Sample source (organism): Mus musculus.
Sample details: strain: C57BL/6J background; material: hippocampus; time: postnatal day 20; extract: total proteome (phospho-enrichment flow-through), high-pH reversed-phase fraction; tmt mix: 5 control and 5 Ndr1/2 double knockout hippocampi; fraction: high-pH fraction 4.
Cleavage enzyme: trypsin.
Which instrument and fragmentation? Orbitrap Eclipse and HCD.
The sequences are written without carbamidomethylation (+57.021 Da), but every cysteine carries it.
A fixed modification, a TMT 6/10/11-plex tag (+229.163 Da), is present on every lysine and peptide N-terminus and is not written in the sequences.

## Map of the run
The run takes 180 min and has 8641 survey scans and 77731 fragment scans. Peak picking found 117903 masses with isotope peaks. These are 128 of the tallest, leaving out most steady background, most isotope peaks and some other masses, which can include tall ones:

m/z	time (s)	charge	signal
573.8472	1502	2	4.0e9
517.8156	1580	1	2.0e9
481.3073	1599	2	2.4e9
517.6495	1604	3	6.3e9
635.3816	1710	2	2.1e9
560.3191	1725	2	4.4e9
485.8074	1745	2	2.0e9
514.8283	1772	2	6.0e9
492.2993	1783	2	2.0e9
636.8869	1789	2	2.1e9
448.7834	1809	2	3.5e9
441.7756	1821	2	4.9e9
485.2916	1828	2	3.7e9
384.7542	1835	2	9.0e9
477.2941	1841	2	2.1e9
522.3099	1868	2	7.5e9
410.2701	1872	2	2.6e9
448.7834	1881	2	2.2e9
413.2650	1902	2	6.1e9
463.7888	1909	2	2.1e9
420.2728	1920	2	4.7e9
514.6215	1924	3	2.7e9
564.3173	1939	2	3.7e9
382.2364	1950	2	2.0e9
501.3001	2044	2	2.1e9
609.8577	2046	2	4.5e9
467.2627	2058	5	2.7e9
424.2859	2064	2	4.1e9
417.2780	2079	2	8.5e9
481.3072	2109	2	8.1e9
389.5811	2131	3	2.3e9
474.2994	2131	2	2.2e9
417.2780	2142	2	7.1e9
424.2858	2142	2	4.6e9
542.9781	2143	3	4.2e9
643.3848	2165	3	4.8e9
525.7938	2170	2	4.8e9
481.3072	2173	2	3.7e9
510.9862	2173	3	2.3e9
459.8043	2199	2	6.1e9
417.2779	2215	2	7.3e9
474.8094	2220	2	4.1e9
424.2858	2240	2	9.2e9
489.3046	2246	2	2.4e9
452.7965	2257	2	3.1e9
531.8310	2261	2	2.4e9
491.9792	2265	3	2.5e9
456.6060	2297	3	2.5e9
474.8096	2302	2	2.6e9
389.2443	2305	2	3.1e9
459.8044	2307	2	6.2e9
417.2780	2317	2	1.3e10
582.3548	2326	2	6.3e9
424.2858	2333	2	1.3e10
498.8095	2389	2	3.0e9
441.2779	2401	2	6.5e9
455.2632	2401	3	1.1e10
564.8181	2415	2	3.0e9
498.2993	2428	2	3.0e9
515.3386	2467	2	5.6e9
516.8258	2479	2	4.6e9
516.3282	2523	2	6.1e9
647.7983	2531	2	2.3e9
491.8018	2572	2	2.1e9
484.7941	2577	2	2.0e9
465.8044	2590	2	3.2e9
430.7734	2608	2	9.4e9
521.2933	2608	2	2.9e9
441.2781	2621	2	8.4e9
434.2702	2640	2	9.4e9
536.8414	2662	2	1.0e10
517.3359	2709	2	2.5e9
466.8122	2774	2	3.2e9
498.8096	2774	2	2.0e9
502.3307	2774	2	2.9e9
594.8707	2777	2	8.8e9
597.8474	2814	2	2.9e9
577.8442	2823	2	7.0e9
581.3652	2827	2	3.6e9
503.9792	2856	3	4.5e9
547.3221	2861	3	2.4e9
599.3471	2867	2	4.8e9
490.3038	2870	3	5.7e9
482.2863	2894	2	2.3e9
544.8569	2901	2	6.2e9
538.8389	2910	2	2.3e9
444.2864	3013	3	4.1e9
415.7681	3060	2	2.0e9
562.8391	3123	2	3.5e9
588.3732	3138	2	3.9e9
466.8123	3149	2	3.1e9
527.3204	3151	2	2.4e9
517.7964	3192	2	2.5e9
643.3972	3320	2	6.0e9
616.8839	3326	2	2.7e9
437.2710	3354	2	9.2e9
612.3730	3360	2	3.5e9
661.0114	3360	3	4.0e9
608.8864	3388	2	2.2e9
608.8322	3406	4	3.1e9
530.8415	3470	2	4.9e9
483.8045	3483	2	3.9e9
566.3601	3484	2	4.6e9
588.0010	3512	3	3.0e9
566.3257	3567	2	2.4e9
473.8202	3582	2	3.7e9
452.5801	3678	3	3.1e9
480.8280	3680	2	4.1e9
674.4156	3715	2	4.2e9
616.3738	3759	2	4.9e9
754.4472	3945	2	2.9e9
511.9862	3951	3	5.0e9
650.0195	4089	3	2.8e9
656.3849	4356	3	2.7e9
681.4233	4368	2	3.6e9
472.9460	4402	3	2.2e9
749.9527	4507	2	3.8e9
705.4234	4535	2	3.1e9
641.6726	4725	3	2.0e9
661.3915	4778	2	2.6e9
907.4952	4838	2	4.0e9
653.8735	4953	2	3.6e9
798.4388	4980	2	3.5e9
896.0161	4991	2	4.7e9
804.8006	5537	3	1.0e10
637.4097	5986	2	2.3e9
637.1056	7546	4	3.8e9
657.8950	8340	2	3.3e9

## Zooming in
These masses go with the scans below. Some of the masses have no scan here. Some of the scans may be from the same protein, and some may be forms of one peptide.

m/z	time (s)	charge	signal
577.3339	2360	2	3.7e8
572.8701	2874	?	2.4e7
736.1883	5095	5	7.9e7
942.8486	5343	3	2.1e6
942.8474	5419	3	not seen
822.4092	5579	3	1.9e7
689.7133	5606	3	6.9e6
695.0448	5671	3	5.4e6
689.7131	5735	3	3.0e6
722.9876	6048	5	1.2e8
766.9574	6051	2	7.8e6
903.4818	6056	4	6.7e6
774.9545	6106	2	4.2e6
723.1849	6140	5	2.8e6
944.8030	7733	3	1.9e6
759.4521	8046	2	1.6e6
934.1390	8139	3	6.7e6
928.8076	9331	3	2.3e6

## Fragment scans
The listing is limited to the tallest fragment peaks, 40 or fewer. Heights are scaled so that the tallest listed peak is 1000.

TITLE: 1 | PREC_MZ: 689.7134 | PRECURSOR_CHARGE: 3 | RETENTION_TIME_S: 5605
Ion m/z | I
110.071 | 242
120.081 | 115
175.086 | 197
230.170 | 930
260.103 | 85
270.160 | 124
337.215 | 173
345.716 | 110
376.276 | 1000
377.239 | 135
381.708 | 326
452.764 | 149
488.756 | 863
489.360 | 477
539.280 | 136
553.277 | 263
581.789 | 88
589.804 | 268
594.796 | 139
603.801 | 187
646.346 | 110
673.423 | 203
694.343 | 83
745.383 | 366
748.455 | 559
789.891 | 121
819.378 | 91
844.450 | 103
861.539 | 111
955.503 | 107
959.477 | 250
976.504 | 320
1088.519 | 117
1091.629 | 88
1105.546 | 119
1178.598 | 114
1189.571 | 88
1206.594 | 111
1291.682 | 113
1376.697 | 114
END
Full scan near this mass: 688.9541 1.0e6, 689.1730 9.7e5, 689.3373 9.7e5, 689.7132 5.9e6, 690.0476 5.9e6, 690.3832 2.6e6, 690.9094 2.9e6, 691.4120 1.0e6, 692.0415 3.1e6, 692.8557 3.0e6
Ion assignments:
ion	m/z
y1	376.276
y2	489.360
y4	748.455
y5	861.539
y7	1091.629
b1	377.239
b4 2+	381.708
b6	976.504
b6 2+	488.756
b7	1105.546
b7 2+	553.277
b8	1206.594
b8 2+	603.801
b10	1376.697
b11 2+	789.891
y3-H2O	673.423
b4-NH3	745.383
b5-NH3	844.450
b6-NH3	959.477
b7-NH3	1088.519
b8-NH3	1189.571
b8-H2O 2+	594.796
a8	1178.598
GW[Oxidation] internal	260.103
imm(F)	120.081
tag ion	230.170
Best candidate: FNRDVDETIGW[Oxidation]IK, probability 0.90

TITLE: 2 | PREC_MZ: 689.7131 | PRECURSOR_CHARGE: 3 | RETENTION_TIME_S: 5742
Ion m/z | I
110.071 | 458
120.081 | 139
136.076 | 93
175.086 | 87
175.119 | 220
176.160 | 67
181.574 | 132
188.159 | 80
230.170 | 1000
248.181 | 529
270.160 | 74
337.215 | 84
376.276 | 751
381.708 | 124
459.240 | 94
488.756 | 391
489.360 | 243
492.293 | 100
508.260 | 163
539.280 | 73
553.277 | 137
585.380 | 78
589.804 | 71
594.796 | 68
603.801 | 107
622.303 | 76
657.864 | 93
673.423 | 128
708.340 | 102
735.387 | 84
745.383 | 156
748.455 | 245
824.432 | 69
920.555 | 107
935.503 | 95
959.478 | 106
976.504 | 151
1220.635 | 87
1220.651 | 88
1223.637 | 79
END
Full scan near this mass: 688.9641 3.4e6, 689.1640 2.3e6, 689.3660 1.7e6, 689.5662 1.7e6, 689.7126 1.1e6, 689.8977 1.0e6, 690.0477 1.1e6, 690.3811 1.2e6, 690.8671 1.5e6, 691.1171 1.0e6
The same precursor as scan 1, but 2 min later. Recurring here: scan 1's b4 2+, b6, b6 2+, b7 2+, b8 2+, y1, y2 and y4.
Ion assignments:
ion	m/z
y1	376.276
y2	489.360
y4	748.455
b4 2+	381.708
b6	976.504
b6 2+	488.756
b7 2+	553.277
b8 2+	603.801
y3-H2O	673.423
b4-NH3	745.383
b6-NH3	959.478
b8-H2O 2+	594.796
imm(F)	120.081
tag ion	230.170
Best candidate: FNRDVDETIGW[Oxidation]IK, probability 0.75

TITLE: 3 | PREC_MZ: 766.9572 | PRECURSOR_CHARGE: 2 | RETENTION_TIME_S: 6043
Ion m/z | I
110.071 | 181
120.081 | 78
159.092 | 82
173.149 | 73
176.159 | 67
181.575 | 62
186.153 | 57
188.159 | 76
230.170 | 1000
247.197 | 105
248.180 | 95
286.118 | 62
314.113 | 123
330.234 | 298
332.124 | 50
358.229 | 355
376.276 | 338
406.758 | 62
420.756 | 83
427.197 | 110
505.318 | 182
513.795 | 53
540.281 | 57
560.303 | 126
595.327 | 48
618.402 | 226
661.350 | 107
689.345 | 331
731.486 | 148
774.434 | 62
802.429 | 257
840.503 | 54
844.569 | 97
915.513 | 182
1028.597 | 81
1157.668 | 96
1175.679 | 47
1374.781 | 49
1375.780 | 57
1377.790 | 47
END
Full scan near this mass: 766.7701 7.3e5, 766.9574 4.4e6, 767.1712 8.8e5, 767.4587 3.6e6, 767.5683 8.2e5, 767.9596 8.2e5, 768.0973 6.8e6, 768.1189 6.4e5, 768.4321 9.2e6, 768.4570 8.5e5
Ion assignments:
ion	m/z
y1	376.276
y2	505.318
y3	618.402
y4	731.486
y5	844.569
y7	1175.679
b1	358.229
b2	560.303
b3	689.345
b4	802.429
b5	915.513
b6	1028.597
y7-H2O	1157.668
a1	330.234
a3	661.350
a4	774.434
W[Oxidation]E-H2O internal	314.113
W[Oxidation]E internal	332.124
imm(W)	159.092
tag ion	230.170
Best candidate: QW[Oxidation]ELLLEK, probability 0.90

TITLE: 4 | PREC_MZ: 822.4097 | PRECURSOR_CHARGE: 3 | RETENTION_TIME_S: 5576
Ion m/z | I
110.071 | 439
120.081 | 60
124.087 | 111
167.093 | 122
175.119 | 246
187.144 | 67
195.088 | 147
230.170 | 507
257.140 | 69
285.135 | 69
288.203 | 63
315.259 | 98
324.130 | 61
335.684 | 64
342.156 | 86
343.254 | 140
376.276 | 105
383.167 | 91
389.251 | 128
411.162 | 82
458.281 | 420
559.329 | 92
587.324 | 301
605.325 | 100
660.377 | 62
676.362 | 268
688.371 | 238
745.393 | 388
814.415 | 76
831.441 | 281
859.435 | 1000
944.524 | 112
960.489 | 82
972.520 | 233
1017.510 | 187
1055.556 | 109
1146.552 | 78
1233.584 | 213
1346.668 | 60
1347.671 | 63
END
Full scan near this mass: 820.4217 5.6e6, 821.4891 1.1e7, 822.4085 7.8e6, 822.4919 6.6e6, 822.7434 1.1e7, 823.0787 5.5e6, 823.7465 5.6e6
Ion assignments:
ion	m/z
y1	175.119
y2	288.203
y3	389.251
y5	605.325
y6	676.362
y8	960.489
y9	1017.510
y10	1146.552
y11	1233.584
y12	1346.668
b1	343.254
b2	458.281
b3	587.324
b4	688.371
b5	745.393
b6	859.435
b7	972.520
b8-CH4SO	1055.556
a1	315.259
a3	559.329
a4	660.377
a6	831.441
a7	944.524
GH-CO internal	167.093
GH internal	195.088
HF-CO internal	257.140
HF internal	285.135
EGH internal	324.130
GHF internal	342.156
SEGH internal	411.162
imm(H)	110.071
imm(F)	120.081
tag ion	230.170
y12 isotope	1347.671
Best candidate: LDETGNLM[Oxidation]ISEGHFASETIR, probability 0.99

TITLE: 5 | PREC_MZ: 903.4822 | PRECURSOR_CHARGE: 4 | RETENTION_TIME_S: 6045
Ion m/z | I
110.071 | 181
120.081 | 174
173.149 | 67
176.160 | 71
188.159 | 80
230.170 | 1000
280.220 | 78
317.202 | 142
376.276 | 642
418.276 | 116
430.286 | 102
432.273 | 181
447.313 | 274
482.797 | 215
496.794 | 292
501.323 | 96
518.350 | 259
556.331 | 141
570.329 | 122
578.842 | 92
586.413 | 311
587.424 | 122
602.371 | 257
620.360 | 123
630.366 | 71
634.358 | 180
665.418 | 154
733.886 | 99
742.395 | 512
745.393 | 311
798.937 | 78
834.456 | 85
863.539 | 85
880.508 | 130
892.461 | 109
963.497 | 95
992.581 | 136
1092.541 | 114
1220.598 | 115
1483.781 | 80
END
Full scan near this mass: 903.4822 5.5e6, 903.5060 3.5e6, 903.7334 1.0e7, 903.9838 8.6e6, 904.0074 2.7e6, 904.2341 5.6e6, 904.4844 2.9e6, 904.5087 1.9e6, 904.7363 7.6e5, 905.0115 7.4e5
Ion assignments:
ion	m/z
y1	376.276
y2	447.313
y3	518.350
y4	665.418
y6	880.508
b1	587.424
b3	863.539
b3 2+	432.273
b4	992.581
b4 2+	496.794
b5 2+	570.329
b6 2+	634.358
b8	1483.781
b8 2+	742.395
b9 2+	798.937
b10 2+	834.456
y2-NH3	430.286
y3-NH3	501.323
y15-H2O 2+	963.497
b8-NH3 2+	733.886
imm(H)	110.071
imm(F)	120.081
tag ion	230.170
Best candidate: KFEEFQTDLAAHEERVNEVSQFAAK, probability 0.99

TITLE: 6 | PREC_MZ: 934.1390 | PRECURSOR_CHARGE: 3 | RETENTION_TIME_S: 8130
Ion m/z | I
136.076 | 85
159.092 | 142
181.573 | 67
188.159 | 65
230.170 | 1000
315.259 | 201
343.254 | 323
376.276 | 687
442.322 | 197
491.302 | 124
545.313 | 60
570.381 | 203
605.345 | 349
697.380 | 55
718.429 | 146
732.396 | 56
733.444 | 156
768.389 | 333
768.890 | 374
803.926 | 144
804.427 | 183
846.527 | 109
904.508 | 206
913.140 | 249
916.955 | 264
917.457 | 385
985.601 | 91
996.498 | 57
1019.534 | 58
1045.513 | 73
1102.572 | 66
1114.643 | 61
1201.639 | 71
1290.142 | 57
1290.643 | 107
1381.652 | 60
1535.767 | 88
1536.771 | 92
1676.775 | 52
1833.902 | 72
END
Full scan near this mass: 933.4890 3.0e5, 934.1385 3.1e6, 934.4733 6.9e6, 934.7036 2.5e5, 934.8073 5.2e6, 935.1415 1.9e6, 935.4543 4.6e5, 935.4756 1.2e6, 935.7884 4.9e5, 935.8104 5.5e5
Ion assignments:
ion	m/z
y1	376.276
y2	491.302
y3	605.345
y4	718.429
y5	904.508
y6	1019.534
b1	343.254
b2	442.322
b3	570.381
b4	733.444
b5	846.527
b10	1535.767
b10 2+	768.389
y7-CH4SO	1102.572
y8-CH4SO	1201.639
b6-NH3	985.601
b7-NH3	1114.643
a1	315.259
imm(Y)	136.076
imm(W)	159.092
tag ion	230.170
b10 2+ isotope	768.890
b10 isotope	1536.771
Best candidate: LVQYLRECEDVM[Oxidation]DWINDK, probability 0.99

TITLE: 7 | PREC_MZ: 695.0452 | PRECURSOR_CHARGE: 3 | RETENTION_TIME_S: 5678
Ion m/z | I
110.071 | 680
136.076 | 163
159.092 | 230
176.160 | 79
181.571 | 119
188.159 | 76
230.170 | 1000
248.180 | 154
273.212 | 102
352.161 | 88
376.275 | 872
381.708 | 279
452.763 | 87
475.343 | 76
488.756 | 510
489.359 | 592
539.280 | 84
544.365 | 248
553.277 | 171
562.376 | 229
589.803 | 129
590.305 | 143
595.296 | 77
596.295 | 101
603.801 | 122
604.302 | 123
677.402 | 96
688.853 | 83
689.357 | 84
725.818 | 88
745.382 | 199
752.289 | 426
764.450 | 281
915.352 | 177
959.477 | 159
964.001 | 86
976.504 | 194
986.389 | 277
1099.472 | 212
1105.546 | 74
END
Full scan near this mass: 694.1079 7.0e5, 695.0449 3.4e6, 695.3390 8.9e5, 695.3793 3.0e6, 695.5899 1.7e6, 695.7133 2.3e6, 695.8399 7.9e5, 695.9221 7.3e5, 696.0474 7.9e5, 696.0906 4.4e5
Compared with scan 1, the neutral mass is about 16.00 Da heavier. Recurring here: scan 1's b4 2+, b6, b6 2+, b7, b7 2+, b8 2+, y1 and y2. Moved by the same mass: scan 1's y4 to 764.450.
Ion assignments:
ion	m/z
y1	376.275
y2	489.359
y4	764.450
b4 2+	381.708
b6	976.504
b6 2+	488.756
b7	1105.546
b7 2+	553.277
b8 2+	603.801
b10 2+	688.853
b4-NH3	745.382
b6-NH3	959.477
imm(W)	159.092
tag ion	230.170
b8 2+ isotope	604.302
b10 2+ isotope	689.357
Best candidate: FNRDVDETIGW[Dioxidation]IK, probability 0.90

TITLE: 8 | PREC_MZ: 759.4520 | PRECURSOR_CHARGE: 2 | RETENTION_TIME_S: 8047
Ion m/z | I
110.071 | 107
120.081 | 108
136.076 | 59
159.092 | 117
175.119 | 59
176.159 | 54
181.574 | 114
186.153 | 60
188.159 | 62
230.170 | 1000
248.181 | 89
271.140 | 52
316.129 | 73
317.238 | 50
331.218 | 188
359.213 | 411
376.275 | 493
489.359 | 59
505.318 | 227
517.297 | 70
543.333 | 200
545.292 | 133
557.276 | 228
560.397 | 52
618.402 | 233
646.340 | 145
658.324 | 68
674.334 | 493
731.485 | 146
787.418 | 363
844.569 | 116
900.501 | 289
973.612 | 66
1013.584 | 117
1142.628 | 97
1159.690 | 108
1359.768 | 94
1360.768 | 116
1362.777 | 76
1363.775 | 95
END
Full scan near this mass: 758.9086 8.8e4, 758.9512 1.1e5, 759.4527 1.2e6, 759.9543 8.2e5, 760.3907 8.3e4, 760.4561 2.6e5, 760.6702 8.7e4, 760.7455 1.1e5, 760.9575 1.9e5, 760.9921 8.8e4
Relative to scan 3, this peptide measures about 15.01 Da lighter. The peaks in common include that scan's y1, y2, y3, y4 and y5. Moved by the same mass: scan 3's b2 to 545.292, b3 to 674.334, b4 to 787.418, b5 to 900.501, b6 to 1013.584.
Ion assignments:
ion	m/z
y1	376.275
y2	505.318
y3	618.402
y4	731.485
y5	844.569
y6	973.612
y7	1159.690
b1	359.213
b2	545.292
b3	674.334
b4	787.418
b5	900.501
b6	1013.584
b7	1142.628
a1	331.218
a2	517.297
a3	646.340
WE internal	316.129
imm(W)	159.092
tag ion	230.170
Best candidate: Q[Deamidated]WELLLEK, probability 0.99

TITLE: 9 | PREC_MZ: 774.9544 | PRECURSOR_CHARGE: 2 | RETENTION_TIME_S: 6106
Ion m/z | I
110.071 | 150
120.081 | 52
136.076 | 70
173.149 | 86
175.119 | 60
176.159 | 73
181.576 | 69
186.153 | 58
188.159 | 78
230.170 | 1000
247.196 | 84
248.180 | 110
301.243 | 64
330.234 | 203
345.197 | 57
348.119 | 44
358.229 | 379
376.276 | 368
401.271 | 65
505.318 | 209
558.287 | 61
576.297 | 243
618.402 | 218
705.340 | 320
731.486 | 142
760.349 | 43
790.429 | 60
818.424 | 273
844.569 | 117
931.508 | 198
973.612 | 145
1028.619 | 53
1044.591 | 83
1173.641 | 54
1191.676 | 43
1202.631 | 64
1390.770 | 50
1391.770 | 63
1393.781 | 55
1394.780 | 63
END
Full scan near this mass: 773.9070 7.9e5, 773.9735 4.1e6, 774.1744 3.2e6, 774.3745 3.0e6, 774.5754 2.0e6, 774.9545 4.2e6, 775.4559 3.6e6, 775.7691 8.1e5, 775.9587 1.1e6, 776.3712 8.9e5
Compared with scan 3, this peptide measures about 15.99 Da heavier. Shared peaks include scan 3's b1, y1, y2, y3, y4 and y5. Moved by the same mass: that scan's b2 to 576.297, b3 to 705.340, b4 to 818.424, b5 to 931.508, b6 to 1044.591.
Ion assignments:
ion	m/z
y1	376.276
y2	505.318
y3	618.402
y4	731.486
y5	844.569
y6	973.612
y7	1191.676
b1	358.229
b2	576.297
b3	705.340
b4	818.424
b5	931.508
b6	1044.591
b7	1173.641
b2-H2O	558.287
a1	330.234
a4	790.429
W[Dioxidation]E internal	348.119
tag ion	230.170
Best candidate: QW[Dioxidation]ELLLEK, probability 0.90

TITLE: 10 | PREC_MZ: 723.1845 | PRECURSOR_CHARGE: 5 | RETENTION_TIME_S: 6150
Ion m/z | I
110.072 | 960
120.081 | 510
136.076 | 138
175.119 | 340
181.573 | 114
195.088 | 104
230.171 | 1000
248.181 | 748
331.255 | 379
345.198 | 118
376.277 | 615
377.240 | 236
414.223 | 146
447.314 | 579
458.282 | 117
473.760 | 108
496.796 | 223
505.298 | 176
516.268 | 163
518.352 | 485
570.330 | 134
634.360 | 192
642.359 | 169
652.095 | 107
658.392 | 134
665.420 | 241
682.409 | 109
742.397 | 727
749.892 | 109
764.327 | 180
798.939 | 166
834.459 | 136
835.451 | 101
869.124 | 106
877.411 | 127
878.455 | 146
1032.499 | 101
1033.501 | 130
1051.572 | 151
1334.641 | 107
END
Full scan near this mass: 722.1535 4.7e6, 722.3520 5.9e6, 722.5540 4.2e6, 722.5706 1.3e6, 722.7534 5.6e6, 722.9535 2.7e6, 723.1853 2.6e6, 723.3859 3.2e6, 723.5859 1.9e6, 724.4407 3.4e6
Relative to scan 5, this peptide measures about 0.99 Da heavier. The peaks in common include scan 5's b6 2+, b8 2+, b9 2+, b10 2+, y1, y2, y3 and y4.
Ion assignments:
ion	m/z
y1	376.277
y2	447.314
y3	518.352
y4	665.420
b4 2+	496.796
b5 2+	570.330
b6 2+	634.360
b8 2+	742.397
b9 2+	798.939
b10 2+	834.459
b18 3+	878.455
imm(H)	110.072
imm(F)	120.081
tag ion	230.171
Best candidate: KFEEFQTDLAAHEERVN[Deamidated]EVSQFAAK, probability 0.55 or KFEEFQTDLAAHEERVNEVSQ[Deamidated]FAAK, probability 0.25
The fragments leave the site open.

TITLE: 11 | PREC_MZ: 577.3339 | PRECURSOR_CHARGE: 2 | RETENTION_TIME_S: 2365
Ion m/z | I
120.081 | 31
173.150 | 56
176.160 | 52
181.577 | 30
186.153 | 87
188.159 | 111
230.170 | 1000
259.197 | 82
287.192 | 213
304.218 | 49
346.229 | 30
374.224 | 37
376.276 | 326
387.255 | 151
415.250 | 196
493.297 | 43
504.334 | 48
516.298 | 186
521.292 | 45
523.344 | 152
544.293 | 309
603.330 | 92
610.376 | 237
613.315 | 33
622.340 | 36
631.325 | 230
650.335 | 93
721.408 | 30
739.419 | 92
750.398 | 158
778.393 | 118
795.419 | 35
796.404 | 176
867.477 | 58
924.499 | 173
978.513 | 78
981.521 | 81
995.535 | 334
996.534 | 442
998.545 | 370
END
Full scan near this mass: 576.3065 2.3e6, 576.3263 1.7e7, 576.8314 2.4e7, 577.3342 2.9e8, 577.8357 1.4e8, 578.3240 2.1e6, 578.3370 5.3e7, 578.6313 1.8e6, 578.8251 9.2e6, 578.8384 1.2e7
Ion assignments: none
Best candidate: unidentified

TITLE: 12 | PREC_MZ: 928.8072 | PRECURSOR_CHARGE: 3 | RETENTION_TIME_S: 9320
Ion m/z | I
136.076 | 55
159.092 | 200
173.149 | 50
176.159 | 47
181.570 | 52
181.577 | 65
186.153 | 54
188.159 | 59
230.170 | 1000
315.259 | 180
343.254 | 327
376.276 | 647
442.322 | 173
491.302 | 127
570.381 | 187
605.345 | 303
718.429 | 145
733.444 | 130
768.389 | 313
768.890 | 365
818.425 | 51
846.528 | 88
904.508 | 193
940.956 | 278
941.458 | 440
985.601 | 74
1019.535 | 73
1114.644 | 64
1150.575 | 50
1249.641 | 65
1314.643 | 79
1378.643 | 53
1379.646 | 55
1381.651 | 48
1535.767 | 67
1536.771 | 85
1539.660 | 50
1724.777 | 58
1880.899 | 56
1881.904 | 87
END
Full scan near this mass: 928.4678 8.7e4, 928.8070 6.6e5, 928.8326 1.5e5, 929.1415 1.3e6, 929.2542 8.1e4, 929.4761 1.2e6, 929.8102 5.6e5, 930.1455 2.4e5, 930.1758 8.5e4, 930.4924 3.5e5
Relative to scan 6, the neutral mass is about 16.00 Da lighter. Shared peaks include that scan's b10, b10 2+, y1, y2, y3, y4, y5 and y6.
Ion assignments:
ion	m/z
y1	376.276
y2	491.302
y3	605.345
y4	718.429
y5	904.508
y6	1019.535
y7	1150.575
y8	1249.641
b1	343.254
b2	442.322
b3	570.381
b4	733.444
b5	846.528
b10	1535.767
b10 2+	768.389
b13	1880.899
b13 2+	940.956
b6-NH3	985.601
b7-NH3	1114.644
a1	315.259
imm(Y)	136.076
imm(W)	159.092
tag ion	230.170
b10 2+ isotope	768.890
b13 2+ isotope	941.458
b10 isotope	1536.771
b13 isotope	1881.904
Best candidate: LVQYLRECEDVMDWINDK, probability 0.99

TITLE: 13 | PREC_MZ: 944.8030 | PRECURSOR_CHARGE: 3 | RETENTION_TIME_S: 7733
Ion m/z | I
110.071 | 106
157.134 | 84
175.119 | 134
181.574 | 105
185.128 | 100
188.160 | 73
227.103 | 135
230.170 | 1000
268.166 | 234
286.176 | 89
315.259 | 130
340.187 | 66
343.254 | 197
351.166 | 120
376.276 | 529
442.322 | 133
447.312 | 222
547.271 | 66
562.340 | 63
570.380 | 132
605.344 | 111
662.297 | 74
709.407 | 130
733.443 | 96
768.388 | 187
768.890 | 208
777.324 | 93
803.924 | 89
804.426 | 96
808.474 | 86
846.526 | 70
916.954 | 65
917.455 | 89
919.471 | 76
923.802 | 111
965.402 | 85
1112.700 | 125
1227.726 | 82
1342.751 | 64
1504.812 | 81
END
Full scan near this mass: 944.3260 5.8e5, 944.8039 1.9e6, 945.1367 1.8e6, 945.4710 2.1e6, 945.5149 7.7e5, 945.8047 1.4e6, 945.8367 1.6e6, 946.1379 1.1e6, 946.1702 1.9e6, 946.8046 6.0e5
Ion assignments:
ion	m/z
y1	376.276
y3	605.344
b1	343.254
b2	442.322
b3	570.380
b4	733.443
b5	846.526
b10 2+	768.388
y5-NH3	919.471
a1	315.259
tag ion	230.170
b10 2+ isotope	768.890
Best candidate: LVQYLRECEDVM[Oxidation]DW[Dioxidation]INDK, probability 0.40

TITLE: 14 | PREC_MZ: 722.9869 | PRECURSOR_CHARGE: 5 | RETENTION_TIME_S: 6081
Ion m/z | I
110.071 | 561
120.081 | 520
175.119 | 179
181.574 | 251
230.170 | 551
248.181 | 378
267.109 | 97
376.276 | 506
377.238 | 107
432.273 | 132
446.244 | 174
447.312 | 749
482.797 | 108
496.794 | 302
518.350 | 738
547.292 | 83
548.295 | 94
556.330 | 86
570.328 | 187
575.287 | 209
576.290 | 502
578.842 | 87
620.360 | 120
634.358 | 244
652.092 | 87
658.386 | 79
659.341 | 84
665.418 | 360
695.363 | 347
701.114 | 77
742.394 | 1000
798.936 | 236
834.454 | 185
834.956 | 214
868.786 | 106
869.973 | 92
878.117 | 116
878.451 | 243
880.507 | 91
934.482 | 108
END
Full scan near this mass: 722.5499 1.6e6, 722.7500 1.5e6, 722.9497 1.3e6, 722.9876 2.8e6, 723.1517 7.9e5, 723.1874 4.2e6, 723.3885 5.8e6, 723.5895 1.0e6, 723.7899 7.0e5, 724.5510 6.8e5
Same neutral mass as scan 5, at another charge. The peaks in common include scan 5's b8 2+, b9 2+, b10 2+, y1, y2, y3, y4 and y6.
Ion assignments:
ion	m/z
y1	376.276
y2	447.312
y3	518.350
y4	665.418
y6	880.507
y23 5+	576.290
b3 2+	432.273
b4 2+	496.794
b5 2+	570.328
b6 2+	634.358
b8 2+	742.394
b9 2+	798.936
b10 2+	834.454
b11 2+	869.973
b18 3+	878.117
HE internal	267.109
imm(H)	110.071
imm(F)	120.081
tag ion	230.170
b10 2+ isotope	834.956
b18 3+ isotope	878.451
Best candidate: KFEEFQTDLAAHEERVNEVSQFAAK, probability 0.99

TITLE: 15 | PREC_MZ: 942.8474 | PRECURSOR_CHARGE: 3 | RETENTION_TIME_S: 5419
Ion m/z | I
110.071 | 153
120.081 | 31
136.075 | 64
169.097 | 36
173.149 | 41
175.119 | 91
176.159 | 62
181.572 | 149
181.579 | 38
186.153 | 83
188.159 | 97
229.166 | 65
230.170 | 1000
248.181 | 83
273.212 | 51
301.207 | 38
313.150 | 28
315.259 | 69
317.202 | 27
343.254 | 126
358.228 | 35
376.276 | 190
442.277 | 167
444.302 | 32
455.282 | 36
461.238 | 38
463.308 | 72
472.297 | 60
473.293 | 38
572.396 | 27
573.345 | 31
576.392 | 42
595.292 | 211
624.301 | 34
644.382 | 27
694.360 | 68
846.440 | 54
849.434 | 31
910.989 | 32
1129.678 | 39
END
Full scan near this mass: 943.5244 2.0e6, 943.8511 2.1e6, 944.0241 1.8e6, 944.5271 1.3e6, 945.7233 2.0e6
Ion assignments:
ion	m/z
y1	376.276
y2	463.308
y3	576.392
y8	1129.678
b1	343.254
b2	472.297
b3	573.345
b4	644.382
b6	846.440
b11 2+	849.434
a1	315.259
a2	444.302
PTN internal	313.150
imm(Y)	136.075
tag ion	230.170
Best candidate: LQ[Deamidated]TASDESYKDPTNIQLSK, probability 0.99

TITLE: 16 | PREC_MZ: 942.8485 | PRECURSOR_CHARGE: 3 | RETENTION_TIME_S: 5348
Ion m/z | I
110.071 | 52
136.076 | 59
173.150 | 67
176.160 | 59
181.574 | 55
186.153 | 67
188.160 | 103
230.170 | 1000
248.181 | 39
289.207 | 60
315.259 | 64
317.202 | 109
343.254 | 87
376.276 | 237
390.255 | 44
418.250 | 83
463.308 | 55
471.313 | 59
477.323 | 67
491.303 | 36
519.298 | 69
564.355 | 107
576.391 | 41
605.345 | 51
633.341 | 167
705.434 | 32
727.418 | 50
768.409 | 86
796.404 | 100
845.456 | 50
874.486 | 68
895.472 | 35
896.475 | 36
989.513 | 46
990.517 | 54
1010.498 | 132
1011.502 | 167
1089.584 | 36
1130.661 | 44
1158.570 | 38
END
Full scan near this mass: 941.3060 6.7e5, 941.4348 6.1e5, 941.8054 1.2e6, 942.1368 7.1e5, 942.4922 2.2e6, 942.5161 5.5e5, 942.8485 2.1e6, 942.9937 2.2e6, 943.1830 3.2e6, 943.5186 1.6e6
Same precursor as scan 15. A modification may sit on another residue here, which would move the fragments between the two sites. The peaks in common include scan 15's b1, y1, y2 and y3.
Ion assignments:
ion	m/z
y1	376.276
y2	463.308
y3	576.391
y4	705.434
y8	1130.661
b1	343.254
b2	471.313
b6	845.456
a1	315.259
imm(Y)	136.076
tag ion	230.170
Best candidate: LQTASDESYKDPTNIQ[Deamidated]LSK, probability 0.85

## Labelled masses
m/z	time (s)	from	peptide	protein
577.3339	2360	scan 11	no label	-
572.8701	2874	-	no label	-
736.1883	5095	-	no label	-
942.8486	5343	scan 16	LQTASDESYKDPTNIQ[Deamidated]LSK	a variant or close relative of Sptan1
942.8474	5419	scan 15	LQ[Deamidated]TASDESYKDPTNIQLSK	a variant or close relative of Sptan1
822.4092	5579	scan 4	LDETGNLM[Oxidation]ISEGHFASETIR	Sptan1
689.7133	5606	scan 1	FNRDVDETIGW[Oxidation]IK	Sptan1
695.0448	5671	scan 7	FNRDVDETIGW[Dioxidation]IK	Sptan1
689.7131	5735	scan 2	FNRDVDETIGW[Oxidation]IK (uncertain)	Sptan1, if the peptide is right
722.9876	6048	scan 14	KFEEFQTDLAAHEERVNEVSQFAAK	Sptan1
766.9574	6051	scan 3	QW[Oxidation]ELLLEK	Sptan1
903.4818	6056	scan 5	KFEEFQTDLAAHEERVNEVSQFAAK	Sptan1
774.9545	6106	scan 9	QW[Dioxidation]ELLLEK	Sptan1
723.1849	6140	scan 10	KFEEFQTDLAAHEERVN[Deamidated]EVSQFAAK (uncertain)	Sptan1, if the peptide is right
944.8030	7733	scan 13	LVQYLRECEDVM[Oxidation]DW[Dioxidation]INDK (only a guess)	Sptan1, if the peptide is right
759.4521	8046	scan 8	Q[Deamidated]WELLLEK	Sptan1
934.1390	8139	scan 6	LVQYLRECEDVM[Oxidation]DWINDK	Sptan1
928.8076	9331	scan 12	LVQYLRECEDVMDWINDK	Sptan1

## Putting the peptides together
- Scans 1, 3, 4, 5, 6, 7, 8, 9, 12, 14, 15 and 16: 6 peptides of Spectrin alpha chain, non-erythrocytic 1 (Sptan1, P16546) or of its close relatives. Scans 2, 10 and 13 may belong here too.